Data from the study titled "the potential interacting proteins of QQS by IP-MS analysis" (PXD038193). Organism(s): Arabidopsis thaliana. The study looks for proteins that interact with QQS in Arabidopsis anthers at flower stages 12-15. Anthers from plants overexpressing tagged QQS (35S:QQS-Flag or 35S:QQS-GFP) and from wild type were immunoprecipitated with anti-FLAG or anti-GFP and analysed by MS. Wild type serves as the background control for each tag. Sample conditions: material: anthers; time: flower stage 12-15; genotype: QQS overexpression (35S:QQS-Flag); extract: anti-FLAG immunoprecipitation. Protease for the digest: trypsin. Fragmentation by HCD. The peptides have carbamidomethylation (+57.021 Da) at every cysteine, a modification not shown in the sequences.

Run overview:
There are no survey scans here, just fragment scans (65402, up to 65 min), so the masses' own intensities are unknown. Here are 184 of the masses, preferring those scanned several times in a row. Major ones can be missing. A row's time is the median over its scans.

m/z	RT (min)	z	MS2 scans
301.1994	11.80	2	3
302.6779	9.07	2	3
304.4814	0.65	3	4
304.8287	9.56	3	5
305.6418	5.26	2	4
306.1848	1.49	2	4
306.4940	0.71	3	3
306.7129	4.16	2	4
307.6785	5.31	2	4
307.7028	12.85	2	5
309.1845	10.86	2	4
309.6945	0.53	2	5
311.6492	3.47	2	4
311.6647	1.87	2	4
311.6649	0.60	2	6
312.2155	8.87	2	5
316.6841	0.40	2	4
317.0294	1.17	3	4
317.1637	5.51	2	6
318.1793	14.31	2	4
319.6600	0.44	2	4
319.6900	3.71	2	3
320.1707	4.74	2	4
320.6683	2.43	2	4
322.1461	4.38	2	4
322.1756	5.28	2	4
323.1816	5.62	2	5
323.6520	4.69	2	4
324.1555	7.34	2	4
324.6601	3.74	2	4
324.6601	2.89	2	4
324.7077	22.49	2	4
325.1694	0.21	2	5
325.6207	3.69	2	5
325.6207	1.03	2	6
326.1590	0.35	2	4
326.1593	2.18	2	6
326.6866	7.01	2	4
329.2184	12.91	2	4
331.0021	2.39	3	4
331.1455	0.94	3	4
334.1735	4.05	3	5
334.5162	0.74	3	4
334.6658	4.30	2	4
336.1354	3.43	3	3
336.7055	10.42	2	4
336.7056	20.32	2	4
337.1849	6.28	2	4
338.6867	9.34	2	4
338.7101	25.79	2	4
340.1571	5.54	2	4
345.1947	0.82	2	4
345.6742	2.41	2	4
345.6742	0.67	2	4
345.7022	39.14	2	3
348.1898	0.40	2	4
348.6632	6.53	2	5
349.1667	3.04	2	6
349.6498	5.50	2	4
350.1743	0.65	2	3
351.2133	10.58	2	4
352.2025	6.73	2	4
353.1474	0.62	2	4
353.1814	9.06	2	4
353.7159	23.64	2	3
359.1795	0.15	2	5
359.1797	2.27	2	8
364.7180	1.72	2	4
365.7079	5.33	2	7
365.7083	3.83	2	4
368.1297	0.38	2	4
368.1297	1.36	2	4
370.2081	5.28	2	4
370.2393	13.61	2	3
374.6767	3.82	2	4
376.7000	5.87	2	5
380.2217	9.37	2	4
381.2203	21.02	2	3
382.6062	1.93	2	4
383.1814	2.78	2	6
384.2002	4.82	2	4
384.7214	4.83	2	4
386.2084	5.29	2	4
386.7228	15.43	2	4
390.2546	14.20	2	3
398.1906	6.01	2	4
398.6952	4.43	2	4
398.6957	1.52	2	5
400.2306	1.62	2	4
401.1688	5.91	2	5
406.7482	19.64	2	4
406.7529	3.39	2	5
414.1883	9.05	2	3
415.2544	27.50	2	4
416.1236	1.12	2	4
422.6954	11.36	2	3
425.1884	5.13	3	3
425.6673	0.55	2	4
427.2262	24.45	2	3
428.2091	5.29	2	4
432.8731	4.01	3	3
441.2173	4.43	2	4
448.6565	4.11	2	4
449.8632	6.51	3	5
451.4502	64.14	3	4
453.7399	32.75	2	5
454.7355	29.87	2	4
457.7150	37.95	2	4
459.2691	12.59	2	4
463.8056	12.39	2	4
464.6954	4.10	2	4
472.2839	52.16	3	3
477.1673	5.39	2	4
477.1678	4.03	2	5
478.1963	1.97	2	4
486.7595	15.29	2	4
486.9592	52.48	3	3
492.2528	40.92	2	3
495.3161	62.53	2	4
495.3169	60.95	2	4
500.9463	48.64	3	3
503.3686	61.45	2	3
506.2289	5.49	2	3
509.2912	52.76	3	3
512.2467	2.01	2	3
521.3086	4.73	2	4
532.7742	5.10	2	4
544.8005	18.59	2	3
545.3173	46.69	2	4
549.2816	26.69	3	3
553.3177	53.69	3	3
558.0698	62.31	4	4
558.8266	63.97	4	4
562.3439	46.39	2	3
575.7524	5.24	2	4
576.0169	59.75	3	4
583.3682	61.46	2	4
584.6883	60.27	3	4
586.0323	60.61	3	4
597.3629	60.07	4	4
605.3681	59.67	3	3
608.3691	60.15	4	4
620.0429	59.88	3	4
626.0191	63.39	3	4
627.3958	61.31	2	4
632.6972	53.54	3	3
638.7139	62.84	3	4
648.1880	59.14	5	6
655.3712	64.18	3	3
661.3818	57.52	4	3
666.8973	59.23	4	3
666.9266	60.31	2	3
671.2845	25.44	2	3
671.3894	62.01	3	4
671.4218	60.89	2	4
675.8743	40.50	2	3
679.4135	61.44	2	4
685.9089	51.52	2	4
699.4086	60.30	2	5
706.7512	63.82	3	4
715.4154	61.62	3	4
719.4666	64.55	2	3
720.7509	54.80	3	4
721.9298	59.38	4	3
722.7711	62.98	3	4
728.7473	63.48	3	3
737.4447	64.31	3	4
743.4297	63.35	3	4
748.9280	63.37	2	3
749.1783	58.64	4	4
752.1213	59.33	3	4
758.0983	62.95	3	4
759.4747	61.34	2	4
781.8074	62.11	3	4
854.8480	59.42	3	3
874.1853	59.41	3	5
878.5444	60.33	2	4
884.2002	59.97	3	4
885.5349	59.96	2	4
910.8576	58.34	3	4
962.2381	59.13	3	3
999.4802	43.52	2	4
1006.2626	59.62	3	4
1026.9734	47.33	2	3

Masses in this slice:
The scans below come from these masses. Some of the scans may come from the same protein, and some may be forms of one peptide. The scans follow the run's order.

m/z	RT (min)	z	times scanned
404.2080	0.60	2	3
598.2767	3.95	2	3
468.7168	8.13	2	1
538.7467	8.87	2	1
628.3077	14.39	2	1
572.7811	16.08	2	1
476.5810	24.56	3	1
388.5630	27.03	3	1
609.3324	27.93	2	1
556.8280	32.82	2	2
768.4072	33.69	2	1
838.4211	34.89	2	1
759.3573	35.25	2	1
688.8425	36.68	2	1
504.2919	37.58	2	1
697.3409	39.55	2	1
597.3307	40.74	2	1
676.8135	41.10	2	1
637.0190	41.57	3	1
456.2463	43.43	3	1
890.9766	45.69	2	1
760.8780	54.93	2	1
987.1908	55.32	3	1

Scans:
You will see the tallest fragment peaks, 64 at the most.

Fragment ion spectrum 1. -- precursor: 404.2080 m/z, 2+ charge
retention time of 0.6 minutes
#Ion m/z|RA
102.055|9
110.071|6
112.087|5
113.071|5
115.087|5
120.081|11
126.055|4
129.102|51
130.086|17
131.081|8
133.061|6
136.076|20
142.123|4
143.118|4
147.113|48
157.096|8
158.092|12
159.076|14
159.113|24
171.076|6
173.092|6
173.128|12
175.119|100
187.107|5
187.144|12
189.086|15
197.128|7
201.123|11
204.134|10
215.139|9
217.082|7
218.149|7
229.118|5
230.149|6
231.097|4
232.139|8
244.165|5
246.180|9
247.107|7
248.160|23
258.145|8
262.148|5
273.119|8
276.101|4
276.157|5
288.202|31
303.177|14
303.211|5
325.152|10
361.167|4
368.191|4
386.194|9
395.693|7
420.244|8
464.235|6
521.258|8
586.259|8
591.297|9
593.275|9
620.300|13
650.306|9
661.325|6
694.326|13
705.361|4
Rank 1: LTETDTK 98%
Protein: Ras-related protein RABE1d (RABE1D, Q9LZD4)
Interpreted peaks: 102.055 = imm E, 129.102 = y1-H2O, 130.086 = y1-NH3, 147.113 = y1, 187.144 = a2, 197.128 = b2-H2O, 215.139 = b2, 230.149 = y2-H2O, 248.160 = y2, 395.693 = precursor-NH3(2+), 464.235 = y4, 593.275 = y5, 694.326 = y6

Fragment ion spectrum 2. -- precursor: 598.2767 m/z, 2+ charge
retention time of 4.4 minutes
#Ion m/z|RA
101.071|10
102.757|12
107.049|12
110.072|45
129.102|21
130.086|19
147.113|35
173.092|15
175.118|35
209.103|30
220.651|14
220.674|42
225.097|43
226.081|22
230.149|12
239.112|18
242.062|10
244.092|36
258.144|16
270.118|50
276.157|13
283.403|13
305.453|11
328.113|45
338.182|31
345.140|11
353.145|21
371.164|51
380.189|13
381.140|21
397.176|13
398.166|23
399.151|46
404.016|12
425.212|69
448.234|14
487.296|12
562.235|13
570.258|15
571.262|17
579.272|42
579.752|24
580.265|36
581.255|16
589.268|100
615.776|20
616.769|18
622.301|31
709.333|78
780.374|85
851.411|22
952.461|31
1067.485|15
Rank 1: QDTAASSSTAEK 99%
Protein: Ras-related protein RABE1d (RABE1D, Q9LZD4)
Interpreted peaks: 101.071 = a1, 129.102 = y1-H2O, 130.086 = y1-NH3, 147.113 = y1, 173.092 = internal TA, 226.081 = b2-H2O, 244.092 = b2, 258.144 = y2-H2O, 276.157 = y2, 328.113 = b3-NH3, 345.140 = b3, 398.166 = b4-H2O, 399.151 = b4-NH3, 448.234 = y4, 589.268 = precursor-H2O(2+), 622.301 = y6, 709.333 = y7, 780.374 = y8, 851.411 = y9, 952.461 = y10, 1067.485 = y11

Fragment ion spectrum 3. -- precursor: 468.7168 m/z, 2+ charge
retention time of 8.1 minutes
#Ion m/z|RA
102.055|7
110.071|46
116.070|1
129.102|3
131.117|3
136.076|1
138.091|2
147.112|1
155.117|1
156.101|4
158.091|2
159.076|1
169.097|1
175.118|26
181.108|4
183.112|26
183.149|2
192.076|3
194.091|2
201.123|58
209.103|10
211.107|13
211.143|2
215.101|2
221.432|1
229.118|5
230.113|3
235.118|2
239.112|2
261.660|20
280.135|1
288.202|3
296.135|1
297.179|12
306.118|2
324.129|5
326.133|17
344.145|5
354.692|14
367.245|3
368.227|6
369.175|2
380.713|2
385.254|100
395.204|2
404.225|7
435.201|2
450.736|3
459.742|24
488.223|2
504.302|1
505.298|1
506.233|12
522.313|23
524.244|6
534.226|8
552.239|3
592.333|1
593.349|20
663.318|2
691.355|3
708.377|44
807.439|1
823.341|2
Rank 1: not identified
Seems to contain ions of: EVDAHPIR/2 at m/z 468.75, with 175.118 = y1, 229.118 = b2, 288.202 = y2, 344.145 = b3, 385.254 = y3, 522.313 = y4, 552.239 = b5, 593.349 = y5, 708.377 = y6

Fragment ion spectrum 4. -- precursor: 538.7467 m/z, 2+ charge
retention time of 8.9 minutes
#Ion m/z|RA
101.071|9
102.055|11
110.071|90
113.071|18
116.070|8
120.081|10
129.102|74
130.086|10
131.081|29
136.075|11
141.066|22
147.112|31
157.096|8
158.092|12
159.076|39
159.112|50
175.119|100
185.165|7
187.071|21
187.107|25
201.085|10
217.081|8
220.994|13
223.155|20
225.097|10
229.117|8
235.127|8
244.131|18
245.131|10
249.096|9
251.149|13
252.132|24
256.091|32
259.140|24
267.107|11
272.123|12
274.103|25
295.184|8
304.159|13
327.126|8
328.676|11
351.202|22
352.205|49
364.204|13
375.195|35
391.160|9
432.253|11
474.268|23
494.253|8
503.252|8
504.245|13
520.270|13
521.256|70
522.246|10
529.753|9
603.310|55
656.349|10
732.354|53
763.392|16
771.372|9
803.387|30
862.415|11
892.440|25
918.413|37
Rank 1: GTDAEEVAER 99%
Protein: ATP phosphoribosyltransferase 2, chloroplastic (HISN1B, Q8GSJ1)
Interpreted peaks: 102.055 = imm E, 131.081 = a2, 141.066 = b2-H2O, 158.092 = y1-NH3, 159.076 = b2, 175.119 = y1, 256.091 = b3-H2O, 274.103 = b3, 304.159 = y2, 327.126 = b4-H2O, 375.195 = y3, 474.268 = y4, 603.310 = y5, 732.354 = y6, 803.387 = y7, 918.413 = y8

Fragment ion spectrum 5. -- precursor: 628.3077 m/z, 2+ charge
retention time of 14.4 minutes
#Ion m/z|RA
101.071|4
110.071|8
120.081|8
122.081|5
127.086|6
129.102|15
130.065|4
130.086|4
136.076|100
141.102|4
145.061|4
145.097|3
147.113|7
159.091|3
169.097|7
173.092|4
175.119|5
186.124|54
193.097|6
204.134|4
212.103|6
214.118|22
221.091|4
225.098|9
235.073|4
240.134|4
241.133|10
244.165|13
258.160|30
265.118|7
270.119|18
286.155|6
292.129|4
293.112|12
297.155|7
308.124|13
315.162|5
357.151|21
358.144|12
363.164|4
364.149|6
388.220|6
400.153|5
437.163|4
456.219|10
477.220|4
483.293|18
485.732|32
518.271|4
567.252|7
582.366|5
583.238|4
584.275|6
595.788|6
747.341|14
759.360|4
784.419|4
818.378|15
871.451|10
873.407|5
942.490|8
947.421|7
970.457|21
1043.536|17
Rank 1: WVPNEQNPSGK 99%
Protein: Topless-related protein 3 (TPR3, Q84JM4)
Interpreted peaks: 101.071 = imm Q, 129.102 = y1-H2O, 130.086 = y1-NH3, 147.113 = y1, 159.091 = imm W, 186.124 = y2-H2O, 204.134 = y2, 258.160 = a2, 286.155 = b2, 388.220 = y4, 477.220 = y9-NH3(2+), 485.732 = y9(2+), 759.360 = y7, 873.407 = y8, 970.457 = y9

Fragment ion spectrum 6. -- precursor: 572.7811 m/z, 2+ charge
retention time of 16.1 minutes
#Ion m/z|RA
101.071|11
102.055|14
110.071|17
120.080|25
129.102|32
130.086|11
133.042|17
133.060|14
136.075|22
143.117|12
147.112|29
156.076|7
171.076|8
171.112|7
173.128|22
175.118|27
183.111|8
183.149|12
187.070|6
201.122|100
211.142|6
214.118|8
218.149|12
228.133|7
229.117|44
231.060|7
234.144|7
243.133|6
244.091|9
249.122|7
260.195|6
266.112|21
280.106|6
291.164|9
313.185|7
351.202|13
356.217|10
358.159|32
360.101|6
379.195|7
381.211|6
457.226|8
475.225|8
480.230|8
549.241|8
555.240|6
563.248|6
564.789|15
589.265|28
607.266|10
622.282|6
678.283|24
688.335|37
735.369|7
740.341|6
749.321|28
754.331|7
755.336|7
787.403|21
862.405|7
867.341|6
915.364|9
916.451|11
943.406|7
Rank 1: DLEVVNGGGER 90%
Protein: ISWI chromatin-remodeling complex ATPase CHR17 (CHR17, F4JY24)
Interpreted peaks: 102.055 = imm E, 175.118 = y1, 201.122 = a2, 229.117 = b2, 244.091 = internal GGE, 313.185 = internal VVN, 358.159 = b3, 457.226 = b4, 475.225 = y5, 589.265 = y6, 688.335 = y7, 787.403 = y8, 916.451 = y9
Probable second peptide in the scan: EGPLAEENMR/2 at m/z 573.27, with 187.070 = b2, 549.241 = y4, 678.283 = y5, 749.321 = y6, 862.405 = y7

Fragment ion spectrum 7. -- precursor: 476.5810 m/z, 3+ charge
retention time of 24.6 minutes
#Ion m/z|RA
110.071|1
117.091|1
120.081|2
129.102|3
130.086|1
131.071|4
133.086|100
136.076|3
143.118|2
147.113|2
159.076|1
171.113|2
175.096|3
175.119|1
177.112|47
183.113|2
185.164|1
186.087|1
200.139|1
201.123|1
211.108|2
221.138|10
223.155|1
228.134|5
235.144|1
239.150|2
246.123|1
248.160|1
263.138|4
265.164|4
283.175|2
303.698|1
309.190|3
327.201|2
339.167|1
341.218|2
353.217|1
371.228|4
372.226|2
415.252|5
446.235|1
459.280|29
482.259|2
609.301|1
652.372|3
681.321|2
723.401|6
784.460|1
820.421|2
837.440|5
Rank 1: NHFLAVGEDGQIK 60%
Protein: Topless-related protein 3 (TPR3, Q84JM4), if the peptide is right
Interpreted peaks: 110.071 = imm H, 120.081 = imm F, 129.102 = y1-H2O, 130.086 = y1-NH3, 147.113 = y1, 371.228 = y3-NH3

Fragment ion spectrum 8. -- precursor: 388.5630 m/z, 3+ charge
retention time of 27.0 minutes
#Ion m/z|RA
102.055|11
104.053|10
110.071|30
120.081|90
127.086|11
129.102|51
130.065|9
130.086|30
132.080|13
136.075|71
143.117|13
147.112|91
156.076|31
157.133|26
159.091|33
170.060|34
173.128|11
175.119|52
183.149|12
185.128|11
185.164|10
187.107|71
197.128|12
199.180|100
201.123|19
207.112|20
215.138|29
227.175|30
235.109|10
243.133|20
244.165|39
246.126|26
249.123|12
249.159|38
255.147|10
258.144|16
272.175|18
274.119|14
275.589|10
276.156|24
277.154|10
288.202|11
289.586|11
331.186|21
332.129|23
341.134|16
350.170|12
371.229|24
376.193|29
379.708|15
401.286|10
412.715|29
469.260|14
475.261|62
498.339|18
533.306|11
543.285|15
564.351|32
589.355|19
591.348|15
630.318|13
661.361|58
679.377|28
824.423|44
Rank 1: unknown

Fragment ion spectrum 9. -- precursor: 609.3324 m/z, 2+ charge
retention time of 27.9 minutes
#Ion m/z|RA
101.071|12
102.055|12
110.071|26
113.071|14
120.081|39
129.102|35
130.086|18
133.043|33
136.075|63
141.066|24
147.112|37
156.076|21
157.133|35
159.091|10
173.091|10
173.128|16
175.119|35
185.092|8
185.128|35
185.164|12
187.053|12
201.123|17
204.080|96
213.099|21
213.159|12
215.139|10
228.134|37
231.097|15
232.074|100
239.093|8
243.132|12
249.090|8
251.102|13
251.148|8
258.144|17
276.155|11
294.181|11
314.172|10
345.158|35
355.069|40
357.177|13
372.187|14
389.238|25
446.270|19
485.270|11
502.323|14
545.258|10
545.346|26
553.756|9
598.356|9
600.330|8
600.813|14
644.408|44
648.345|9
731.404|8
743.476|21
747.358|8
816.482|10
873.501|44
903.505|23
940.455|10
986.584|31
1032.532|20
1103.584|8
Rank 1: CALGSQVILEK 99%
Protein: UDP-glycosyltransferase 79B3 (UGT79B3, Q9T081) (or a close relative)
Interpreted peaks: 101.071 = imm Q, 102.055 = imm E, 129.102 = y1-H2O, 130.086 = y1-NH3, 133.043 = a1, 147.112 = y1, 204.080 = a2, 232.074 = b2, 258.144 = y2-H2O, 276.155 = y2, 345.158 = b3, 372.187 = internal GSQV, 389.238 = y3, 502.323 = y4, 600.330 = precursor-H2O(2+), 600.813 = precursor-NH3(2+), 816.482 = y7, 873.501 = y8, 986.584 = y9

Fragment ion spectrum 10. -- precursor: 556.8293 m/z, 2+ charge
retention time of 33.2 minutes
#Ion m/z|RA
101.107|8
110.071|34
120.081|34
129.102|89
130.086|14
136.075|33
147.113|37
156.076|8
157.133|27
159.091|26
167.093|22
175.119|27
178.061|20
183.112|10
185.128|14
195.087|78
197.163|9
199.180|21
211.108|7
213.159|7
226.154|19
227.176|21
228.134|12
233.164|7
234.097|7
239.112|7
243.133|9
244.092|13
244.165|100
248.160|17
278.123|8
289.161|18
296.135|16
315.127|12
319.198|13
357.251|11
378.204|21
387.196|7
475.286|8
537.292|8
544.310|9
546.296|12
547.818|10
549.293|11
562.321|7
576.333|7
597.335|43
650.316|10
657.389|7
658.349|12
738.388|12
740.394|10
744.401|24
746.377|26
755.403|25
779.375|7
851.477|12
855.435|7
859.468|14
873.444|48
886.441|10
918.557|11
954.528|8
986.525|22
Rank 1: GHTVTFLLPK 65% or GHTVTFLIPK 35%
Protein: UDP-glycosyltransferase 79B3 (UGT79B3, Q9T081) (or a close relative)
Interpreted peaks under the best match: 101.107 = imm K, 110.071 = imm H, 120.081 = imm F, 129.102 = y1-H2O, 130.086 = y1-NH3, 147.113 = y1, 167.093 = a2, 195.087 = b2, 226.154 = y2-H2O, 244.165 = y2, 278.123 = b3-H2O, 296.135 = b3, 357.251 = y3, 547.818 = precursor-H2O(2+), 738.388 = b7-H2O, 851.477 = b8-H2O, 918.557 = y8
Probable second peptide in the scan: KIEFPLPDR/2 at m/z 557.82, with 175.119 = y1, 387.196 = y3, 597.335 = y5, 744.401 = y6, 873.444 = y7, 986.525 = y8

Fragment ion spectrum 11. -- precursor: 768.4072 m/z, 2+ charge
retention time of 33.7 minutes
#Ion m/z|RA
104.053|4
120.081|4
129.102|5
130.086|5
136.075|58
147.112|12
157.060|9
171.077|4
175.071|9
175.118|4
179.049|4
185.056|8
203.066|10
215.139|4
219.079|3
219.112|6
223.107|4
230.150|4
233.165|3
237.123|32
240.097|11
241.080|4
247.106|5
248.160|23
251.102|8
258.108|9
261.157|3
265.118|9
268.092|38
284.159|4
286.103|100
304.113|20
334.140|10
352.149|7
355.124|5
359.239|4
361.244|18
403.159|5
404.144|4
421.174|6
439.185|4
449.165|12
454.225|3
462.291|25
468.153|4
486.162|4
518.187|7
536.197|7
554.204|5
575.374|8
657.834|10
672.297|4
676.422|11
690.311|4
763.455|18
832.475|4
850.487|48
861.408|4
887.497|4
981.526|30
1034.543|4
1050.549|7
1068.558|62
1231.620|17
Rank 1: VTTSLM(ox)NSDVIAIR 90%
Protein: UDP-glycosyltransferase 79B3 (UGT79B3, Q9T081) (or a close relative)
Interpreted peaks: 104.053 = imm M, 175.118 = y1, 284.159 = b3-H2O, 359.239 = y3, 887.497 = y8, 1034.543 = y9
Probable second peptide in the scan: DSTYSMSSTLTLTK/2 at m/z 767.87, with 147.112 = y1, 203.066 = b2, 248.160 = y2, 304.113 = b3, 361.244 = y3, 462.291 = y4, 575.374 = y5, 676.422 = y6, 763.455 = y7, 850.487 = y8, 981.526 = y9, 1068.558 = y10, 1231.620 = y11

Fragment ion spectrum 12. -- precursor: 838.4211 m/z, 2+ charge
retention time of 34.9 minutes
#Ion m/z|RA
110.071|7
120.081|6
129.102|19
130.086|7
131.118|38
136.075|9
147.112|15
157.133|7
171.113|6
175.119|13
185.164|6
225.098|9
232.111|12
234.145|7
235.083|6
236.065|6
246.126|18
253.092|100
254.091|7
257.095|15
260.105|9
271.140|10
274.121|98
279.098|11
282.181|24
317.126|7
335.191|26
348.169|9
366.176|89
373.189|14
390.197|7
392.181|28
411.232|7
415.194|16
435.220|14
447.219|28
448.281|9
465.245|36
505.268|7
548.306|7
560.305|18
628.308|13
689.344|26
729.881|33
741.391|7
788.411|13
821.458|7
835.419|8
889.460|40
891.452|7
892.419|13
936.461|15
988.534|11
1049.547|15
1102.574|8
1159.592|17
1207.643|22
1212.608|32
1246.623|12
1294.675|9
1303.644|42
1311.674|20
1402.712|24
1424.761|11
Rank 1: LCVGSGNVTVELGGGEK 99%
Protein: Protein disulfide-isomerase LQY1, chloroplastic (LQY1, Q8GSJ6)
Interpreted peaks: 129.102 = y1-H2O, 130.086 = y1-NH3, 147.112 = y1, 246.126 = a2, 271.140 = internal GNV, 274.121 = b2, 317.126 = internal CVG, 373.189 = b3, 390.197 = y4, 447.219 = y5, 560.305 = y6, 689.344 = y7, 788.411 = y8, 889.460 = y9, 988.534 = y10, 1102.574 = y11, 1159.592 = y12, 1246.623 = y13, 1303.644 = y14, 1402.712 = y15

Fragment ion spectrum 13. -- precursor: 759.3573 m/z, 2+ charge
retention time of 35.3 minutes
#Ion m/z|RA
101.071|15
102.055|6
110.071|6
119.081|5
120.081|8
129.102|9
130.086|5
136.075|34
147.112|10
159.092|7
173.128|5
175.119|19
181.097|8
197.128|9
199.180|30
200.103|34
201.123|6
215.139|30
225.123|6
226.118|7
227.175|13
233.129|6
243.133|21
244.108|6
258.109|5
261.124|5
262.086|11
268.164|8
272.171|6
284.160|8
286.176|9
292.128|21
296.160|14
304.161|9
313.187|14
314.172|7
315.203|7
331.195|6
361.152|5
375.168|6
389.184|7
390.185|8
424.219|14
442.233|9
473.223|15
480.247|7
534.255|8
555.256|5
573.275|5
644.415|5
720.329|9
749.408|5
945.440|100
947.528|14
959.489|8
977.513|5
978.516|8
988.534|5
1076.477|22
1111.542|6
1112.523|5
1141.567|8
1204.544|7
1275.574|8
Rank 1: ELAQMPQWTEER 99%
Protein: ATP phosphoribosyltransferase 2, chloroplastic (HISN1B, Q8GSJ1)
Interpreted peaks: 101.071 = imm Q, 102.055 = a1, 159.092 = imm W, 175.119 = y1, 200.103 = internal AQ, 215.139 = a2, 225.123 = b2-H2O, 226.118 = internal PQ, 243.133 = b2, 286.176 = a3, 296.160 = b3-H2O, 304.161 = y2, 313.187 = internal LAQ, 314.172 = b3, 424.219 = b4-H2O, 442.233 = b4, 473.223 = y7(2+), 534.255 = y4, 555.256 = b5-H2O, 573.275 = b5, 720.329 = y5, 945.440 = y7, 1076.477 = y8, 1204.544 = y9, 1275.574 = y10

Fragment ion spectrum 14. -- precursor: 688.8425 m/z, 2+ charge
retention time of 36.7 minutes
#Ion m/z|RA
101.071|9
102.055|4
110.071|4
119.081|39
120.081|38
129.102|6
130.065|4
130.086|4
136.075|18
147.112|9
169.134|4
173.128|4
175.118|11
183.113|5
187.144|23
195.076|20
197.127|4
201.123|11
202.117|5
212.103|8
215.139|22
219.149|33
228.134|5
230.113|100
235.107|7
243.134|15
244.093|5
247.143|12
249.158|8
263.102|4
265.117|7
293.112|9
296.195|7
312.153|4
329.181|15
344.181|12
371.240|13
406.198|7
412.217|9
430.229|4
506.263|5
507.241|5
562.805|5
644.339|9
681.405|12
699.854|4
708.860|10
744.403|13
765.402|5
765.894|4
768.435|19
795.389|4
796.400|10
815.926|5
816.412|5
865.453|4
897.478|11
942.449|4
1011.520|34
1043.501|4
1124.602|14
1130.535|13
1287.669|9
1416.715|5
Rank 1: VFSTFNEELYK 99%
Protein: Topless-related protein 3 (TPR3, Q84JM4)
Interpreted peaks: 102.055 = imm E, 120.081 = imm F, 129.102 = y1-H2O, 130.086 = y1-NH3, 136.075 = imm Y, 147.112 = y1, 219.149 = a2, 247.143 = b2, 795.389 = y6, 942.449 = y7, 1043.501 = y8, 1130.535 = y9

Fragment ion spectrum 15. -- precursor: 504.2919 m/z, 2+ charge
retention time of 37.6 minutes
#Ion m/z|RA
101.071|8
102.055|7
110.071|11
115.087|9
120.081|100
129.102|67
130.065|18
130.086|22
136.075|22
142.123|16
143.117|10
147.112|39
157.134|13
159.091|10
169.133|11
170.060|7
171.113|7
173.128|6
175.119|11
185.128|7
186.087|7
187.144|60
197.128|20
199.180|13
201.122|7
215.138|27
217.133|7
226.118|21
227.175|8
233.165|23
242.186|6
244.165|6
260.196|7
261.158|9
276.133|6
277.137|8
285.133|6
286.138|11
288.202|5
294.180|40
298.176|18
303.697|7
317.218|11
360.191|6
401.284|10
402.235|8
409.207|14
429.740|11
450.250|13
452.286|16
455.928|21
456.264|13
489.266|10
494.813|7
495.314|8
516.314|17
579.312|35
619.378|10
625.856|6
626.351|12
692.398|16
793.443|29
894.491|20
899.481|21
Rank 1: ITTIGIDFK 99%
Protein: Ras-related protein RABE1d (RABE1D, Q9LZD4) (or a close relative)
Interpreted peaks: 120.081 = imm F, 129.102 = y1-H2O, 130.086 = y1-NH3, 143.117 = internal IG-CO, 147.112 = y1, 171.113 = internal IG, 187.144 = a2, 197.128 = b2-H2O, 215.138 = b2, 286.138 = internal GID, 294.180 = y2, 298.176 = b3-H2O, 409.207 = y3, 579.312 = y5, 692.398 = y6, 793.443 = y7, 894.491 = y8

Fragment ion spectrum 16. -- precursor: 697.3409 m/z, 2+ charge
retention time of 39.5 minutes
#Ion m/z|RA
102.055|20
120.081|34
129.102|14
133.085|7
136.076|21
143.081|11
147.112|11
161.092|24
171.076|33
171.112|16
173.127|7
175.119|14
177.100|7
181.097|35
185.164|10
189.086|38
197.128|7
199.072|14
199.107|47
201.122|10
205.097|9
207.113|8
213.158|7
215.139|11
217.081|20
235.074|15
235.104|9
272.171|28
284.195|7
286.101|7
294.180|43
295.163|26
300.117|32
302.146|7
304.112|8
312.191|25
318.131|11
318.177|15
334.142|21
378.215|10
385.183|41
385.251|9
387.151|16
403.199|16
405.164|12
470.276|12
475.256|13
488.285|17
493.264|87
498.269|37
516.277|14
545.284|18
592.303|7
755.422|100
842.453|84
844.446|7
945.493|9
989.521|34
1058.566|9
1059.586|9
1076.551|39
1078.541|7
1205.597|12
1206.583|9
Rank 1: TSESFSPICLPR 99%
Protein: Vacuolar fusion protein MON1 homolog (MON1, Q9SKN1)
Interpreted peaks: 102.055 = imm E, 120.081 = imm F, 161.092 = a2, 171.076 = b2-H2O, 175.119 = y1, 189.086 = b2, 199.072 = internal SE-H2O, 217.081 = internal SE, 272.171 = y2, 286.101 = internal SES-H2O, 300.117 = b3-H2O, 304.112 = internal SES, 318.131 = b3, 378.215 = y6(2+), 385.251 = y3, 387.151 = b4-H2O, 405.164 = b4, 545.284 = y4, 755.422 = y6, 842.453 = y7, 989.521 = y8, 1076.551 = y9, 1205.597 = y10

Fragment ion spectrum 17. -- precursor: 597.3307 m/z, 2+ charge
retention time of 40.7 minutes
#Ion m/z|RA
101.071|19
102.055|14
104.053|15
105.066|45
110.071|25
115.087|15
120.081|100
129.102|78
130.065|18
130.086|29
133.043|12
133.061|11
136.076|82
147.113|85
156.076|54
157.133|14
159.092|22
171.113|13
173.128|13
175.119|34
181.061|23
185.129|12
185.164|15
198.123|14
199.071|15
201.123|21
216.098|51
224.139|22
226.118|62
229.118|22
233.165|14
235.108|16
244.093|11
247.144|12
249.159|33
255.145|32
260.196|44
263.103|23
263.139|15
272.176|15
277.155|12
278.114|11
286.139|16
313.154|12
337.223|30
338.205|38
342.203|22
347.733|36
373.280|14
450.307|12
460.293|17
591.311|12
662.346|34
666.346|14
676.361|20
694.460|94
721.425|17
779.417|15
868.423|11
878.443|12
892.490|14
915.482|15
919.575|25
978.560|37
Rank 1: SQGSLFQSVLK 90%
Protein: Uncharacterized protein F14F8_60 (F14F8_60, Q9LFV8)
Interpreted peaks: 101.071 = imm Q, 120.081 = imm F, 129.102 = y1-H2O, 130.086 = y1-NH3, 147.113 = y1, 199.071 = b2-NH3, 216.098 = b2, 260.196 = y2, 721.425 = y6, 978.560 = y9

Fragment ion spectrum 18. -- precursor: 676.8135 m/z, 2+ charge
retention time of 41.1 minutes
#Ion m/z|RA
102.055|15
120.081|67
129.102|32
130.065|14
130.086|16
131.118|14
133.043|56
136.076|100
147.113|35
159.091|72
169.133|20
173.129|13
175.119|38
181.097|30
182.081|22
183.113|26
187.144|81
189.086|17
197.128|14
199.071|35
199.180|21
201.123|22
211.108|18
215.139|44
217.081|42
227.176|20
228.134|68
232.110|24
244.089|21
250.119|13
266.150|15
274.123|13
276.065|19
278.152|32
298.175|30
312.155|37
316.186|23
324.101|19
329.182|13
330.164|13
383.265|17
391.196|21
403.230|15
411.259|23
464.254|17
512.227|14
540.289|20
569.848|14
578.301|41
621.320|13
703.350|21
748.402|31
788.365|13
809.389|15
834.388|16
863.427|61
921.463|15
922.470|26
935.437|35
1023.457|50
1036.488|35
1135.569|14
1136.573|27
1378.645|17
Rank 1: ESLCDAVNSVMK 99%
Protein: UDP-glycosyltransferase 79B3 (UGT79B3, Q9T081)
Interpreted peaks: 102.055 = a1, 129.102 = y1-H2O, 130.086 = y1-NH3, 133.043 = imm C(cam), 147.113 = y1, 189.086 = a2, 199.071 = b2-H2O, 217.081 = b2, 278.152 = y2, 312.155 = b3-H2O, 330.164 = b3, 464.254 = y4, 512.227 = y9(2+), 578.301 = y5, 748.402 = y7, 863.427 = y8, 1023.457 = y9

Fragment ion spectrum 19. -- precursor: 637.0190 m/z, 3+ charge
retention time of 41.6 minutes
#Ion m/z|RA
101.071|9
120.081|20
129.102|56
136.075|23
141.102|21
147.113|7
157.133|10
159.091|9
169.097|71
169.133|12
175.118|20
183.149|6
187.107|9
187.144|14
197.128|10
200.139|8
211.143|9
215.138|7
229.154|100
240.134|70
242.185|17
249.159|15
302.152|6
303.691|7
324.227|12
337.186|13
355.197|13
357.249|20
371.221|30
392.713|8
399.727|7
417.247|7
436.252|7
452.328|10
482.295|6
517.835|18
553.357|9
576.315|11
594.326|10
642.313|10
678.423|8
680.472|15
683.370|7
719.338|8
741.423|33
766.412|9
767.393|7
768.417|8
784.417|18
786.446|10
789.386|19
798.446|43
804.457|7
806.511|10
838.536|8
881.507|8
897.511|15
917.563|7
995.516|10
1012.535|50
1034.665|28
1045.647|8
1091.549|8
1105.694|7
Rank 1: KLEPTNTIDVGPNLLER 99%
Protein: UDP-glycosyltransferase 79B3 (UGT79B3, Q9T081)
Interpreted peaks: 175.118 = y1, 242.185 = b2, 371.221 = y6(2+), 392.713 = b7(2+), 399.727 = y7(2+), 417.247 = y3, 642.313 = internal PTNTID, 683.370 = b6, 741.423 = y6, 766.412 = b7-H2O, 767.393 = b7-NH3, 784.417 = b7, 798.446 = y7, 897.511 = b8, 995.516 = b9-NH3, 1012.535 = b9

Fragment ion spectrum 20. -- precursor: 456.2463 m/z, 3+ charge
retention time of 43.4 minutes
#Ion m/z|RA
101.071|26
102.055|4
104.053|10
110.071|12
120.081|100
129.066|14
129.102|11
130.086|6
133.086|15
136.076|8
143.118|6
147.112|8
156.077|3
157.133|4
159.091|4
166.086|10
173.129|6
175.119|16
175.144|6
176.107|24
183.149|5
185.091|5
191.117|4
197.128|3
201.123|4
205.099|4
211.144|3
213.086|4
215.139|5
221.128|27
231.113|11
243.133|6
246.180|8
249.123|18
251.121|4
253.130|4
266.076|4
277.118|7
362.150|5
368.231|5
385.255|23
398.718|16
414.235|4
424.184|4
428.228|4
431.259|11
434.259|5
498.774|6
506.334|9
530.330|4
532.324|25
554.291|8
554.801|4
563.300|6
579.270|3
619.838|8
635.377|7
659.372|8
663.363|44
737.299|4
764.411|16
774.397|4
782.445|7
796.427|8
Rank 1: GALETVHEILER 90%
Protein: ATP phosphoribosyltransferase 2, chloroplastic (HISN1B, Q8GSJ1)
Interpreted peaks: 101.071 = a2, 102.055 = imm E, 110.071 = imm H, 129.066 = b2, 175.119 = y1, 398.718 = y6(2+), 498.774 = y8(2+), 530.330 = y4, 554.291 = y9-H2O(2+), 563.300 = y9(2+), 619.838 = y10(2+), 659.372 = y5, 796.427 = y6

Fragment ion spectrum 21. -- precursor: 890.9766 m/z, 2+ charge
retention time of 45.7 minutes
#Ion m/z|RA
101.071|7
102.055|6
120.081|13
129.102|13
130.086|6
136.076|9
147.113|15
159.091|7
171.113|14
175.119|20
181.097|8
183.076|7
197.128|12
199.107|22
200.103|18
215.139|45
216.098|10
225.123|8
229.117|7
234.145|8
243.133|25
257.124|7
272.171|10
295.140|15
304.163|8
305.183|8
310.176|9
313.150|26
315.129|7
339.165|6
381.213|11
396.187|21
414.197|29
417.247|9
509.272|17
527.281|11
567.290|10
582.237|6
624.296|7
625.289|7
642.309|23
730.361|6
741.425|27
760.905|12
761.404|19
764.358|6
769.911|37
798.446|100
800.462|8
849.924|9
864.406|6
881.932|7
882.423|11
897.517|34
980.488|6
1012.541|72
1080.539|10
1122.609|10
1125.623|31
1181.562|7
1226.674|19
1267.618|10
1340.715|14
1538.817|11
Compared with scan 19, the neutral mass is about 128.10 Da lighter. Shared peaks include scan 19's y1, y3, y6 and y7.
Rank 1: LEPTNTIDVGPNLLER 99%
Protein: UDP-glycosyltransferase 79B3 (UGT79B3, Q9T081)
Interpreted peaks: 102.055 = imm E, 171.113 = internal PT-CO, 175.119 = y1, 181.097 = internal PT-H2O, 199.107 = internal PT, 215.139 = a2, 216.098 = internal TN, 225.123 = b2-H2O, 229.117 = internal ID, 243.133 = b2, 295.140 = internal PTN-H2O, 304.163 = y2, 313.150 = internal PTN, 414.197 = internal PTNT, 417.247 = y3, 527.281 = internal PTNTI, 642.309 = internal PTNTID, 741.425 = y6, 760.905 = y14-H2O(2+), 761.404 = y14-NH3(2+), 769.911 = y14(2+), 798.446 = y7, 897.517 = y8, 1012.541 = y9, 1125.623 = y10, 1226.674 = y11, 1340.715 = y12, 1538.817 = y14

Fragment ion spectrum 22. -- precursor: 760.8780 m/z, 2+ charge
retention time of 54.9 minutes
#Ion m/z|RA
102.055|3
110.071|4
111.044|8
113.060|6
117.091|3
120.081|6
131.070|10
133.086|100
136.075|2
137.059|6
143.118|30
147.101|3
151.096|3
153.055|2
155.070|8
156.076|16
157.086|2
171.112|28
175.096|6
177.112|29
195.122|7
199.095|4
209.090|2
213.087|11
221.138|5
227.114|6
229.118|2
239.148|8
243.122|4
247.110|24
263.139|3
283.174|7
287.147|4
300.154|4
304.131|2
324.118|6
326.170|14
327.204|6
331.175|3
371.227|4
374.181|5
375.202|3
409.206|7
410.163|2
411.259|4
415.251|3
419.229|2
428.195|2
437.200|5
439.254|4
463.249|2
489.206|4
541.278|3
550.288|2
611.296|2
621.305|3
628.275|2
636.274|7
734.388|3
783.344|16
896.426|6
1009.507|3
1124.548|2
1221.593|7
Rank 1: AVEPDLIFFDFAH 99%
Protein: UDP-glycosyltransferase 79B3 (UGT79B3, Q9T081) (or a close relative)
Interpreted peaks: 102.055 = imm E, 110.071 = imm H, 120.081 = imm F, 143.118 = a2, 156.076 = y1, 171.112 = b2, 227.114 = y2, 300.154 = b3, 326.170 = internal VEP, 374.181 = y3, 439.254 = internal PDLI, 489.206 = y4, 611.296 = y10(2+), 636.274 = y5, 783.344 = y6, 896.426 = y7, 1009.507 = y8, 1124.548 = y9, 1221.593 = y10

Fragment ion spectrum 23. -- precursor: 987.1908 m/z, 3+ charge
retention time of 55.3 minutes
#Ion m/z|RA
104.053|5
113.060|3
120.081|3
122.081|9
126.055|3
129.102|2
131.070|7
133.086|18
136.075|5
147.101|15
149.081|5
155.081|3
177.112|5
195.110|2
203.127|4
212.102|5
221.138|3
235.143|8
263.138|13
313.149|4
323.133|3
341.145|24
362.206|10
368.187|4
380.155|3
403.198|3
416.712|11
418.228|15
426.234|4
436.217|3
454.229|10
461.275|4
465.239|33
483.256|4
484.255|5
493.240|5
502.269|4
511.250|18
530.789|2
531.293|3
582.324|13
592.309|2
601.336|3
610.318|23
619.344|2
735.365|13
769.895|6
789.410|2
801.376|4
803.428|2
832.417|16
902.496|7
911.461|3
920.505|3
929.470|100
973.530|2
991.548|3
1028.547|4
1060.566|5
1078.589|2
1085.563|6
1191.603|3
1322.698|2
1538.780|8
Rank 1: YVVVSASTIASMLVPGGELGVPPPGYPSSK 99%
Protein: UDP-glycosyltransferase 79B3 (UGT79B3, Q9T081) (or a close relative)
Interpreted peaks: 104.053 = imm M, 129.102 = y1-H2O, 136.075 = imm Y, 155.081 = internal PG, 195.110 = internal PP, 212.102 = internal PGG, 235.143 = a2, 263.138 = b2, 341.145 = internal PGGE, 362.206 = b3, 368.187 = y7(2+), 403.198 = internal IASM, 416.712 = y8(2+), 418.228 = y4, 454.229 = internal PGGEL, 461.275 = b4, 465.239 = y9(2+), 511.250 = internal PGGELG, 601.336 = b6-H2O, 619.344 = b6, 735.365 = y7, 769.895 = y16(2+), 789.410 = b8-H2O, 832.417 = y8, 902.496 = b9-H2O, 911.461 = y9-H2O, 920.505 = b9, 929.470 = y9, 973.530 = b10-H2O, 991.548 = b10, 1028.547 = y10, 1060.566 = b11-H2O, 1085.563 = y11, 1191.603 = b12-H2O, 1322.698 = b13, 1538.780 = y16

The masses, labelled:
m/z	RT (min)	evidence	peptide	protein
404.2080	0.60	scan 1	LTETDTK	RABE1D
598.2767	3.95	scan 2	QDTAASSSTAEK	RABE1D
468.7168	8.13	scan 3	not assigned	-
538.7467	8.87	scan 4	GTDAEEVAER	HISN1B
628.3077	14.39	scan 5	WVPNEQNPSGK	TPR3
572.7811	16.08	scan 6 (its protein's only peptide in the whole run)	DLEVVNGGGER	CHR17 (rests on one peptide)
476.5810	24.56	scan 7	NHFLAVGEDGQIK (uncertain)	TPR3, if the peptide is right
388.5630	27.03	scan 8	not assigned	-
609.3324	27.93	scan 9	CALGSQVILEK	UGT79B3 (or a close relative)
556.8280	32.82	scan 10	GHTVTFLLPK (I or L uncertain)	UGT79B3 (or a close relative)
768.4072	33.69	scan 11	VTTSLM(ox)NSDVIAIR	UGT79B3 (or a close relative)
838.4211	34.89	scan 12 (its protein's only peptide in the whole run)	LCVGSGNVTVELGGGEK	LQY1 (rests on one peptide)
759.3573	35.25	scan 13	ELAQMPQWTEER	HISN1B
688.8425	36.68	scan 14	VFSTFNEELYK	TPR3
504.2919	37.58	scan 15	ITTIGIDFK	RABE1D (or a close relative)
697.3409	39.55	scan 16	TSESFSPICLPR	MON1
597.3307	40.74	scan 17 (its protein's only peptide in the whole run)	SQGSLFQSVLK	Uncharacterized protein F14F8_60 (Q9LFV8) (rests on one peptide)
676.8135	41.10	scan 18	ESLCDAVNSVMK	UGT79B3
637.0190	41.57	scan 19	KLEPTNTIDVGPNLLER	UGT79B3
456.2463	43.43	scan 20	GALETVHEILER	HISN1B
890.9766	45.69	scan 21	LEPTNTIDVGPNLLER	UGT79B3
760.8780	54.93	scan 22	AVEPDLIFFDFAH	UGT79B3 (or a close relative)
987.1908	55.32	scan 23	YVVVSASTIASMLVPGGELGVPPPGYPSSK	UGT79B3 (or a close relative)

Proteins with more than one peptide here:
- Scans 1, 2 and 15: 3 peptides of Ras-related protein RABE1d (RABE1D, Q9LZD4). These scans cover residues 45-53, 181-187 and 198-209 of its 216 residues. 1 of the peptides could also come from a close relative.
- Scans 4, 13 and 20: 3 peptides of ATP phosphoribosyltransferase 2, chloroplastic (HISN1B, Q8GSJ1). These scans cover residues 194-205, 292-303 and 322-331 of its 413 residues.
- Scans 5 and 14: 2 peptides of Topless-related protein 3 (TPR3, Q84JM4). These scans cover residues 103-113 and 782-792 of its 1108 residues. Scan 7 may belong here too.
- Scans 9, 10, 11, 18, 19, 21, 22 and 23: 8 peptides of UDP-glycosyltransferase 79B3 (UGT79B3, Q9T081). These scans cover residues 33-42, 106-118, 134-163, 176-206, 262-272 and 395-406 of its 453 residues. 5 of the peptides could also come from a close relative.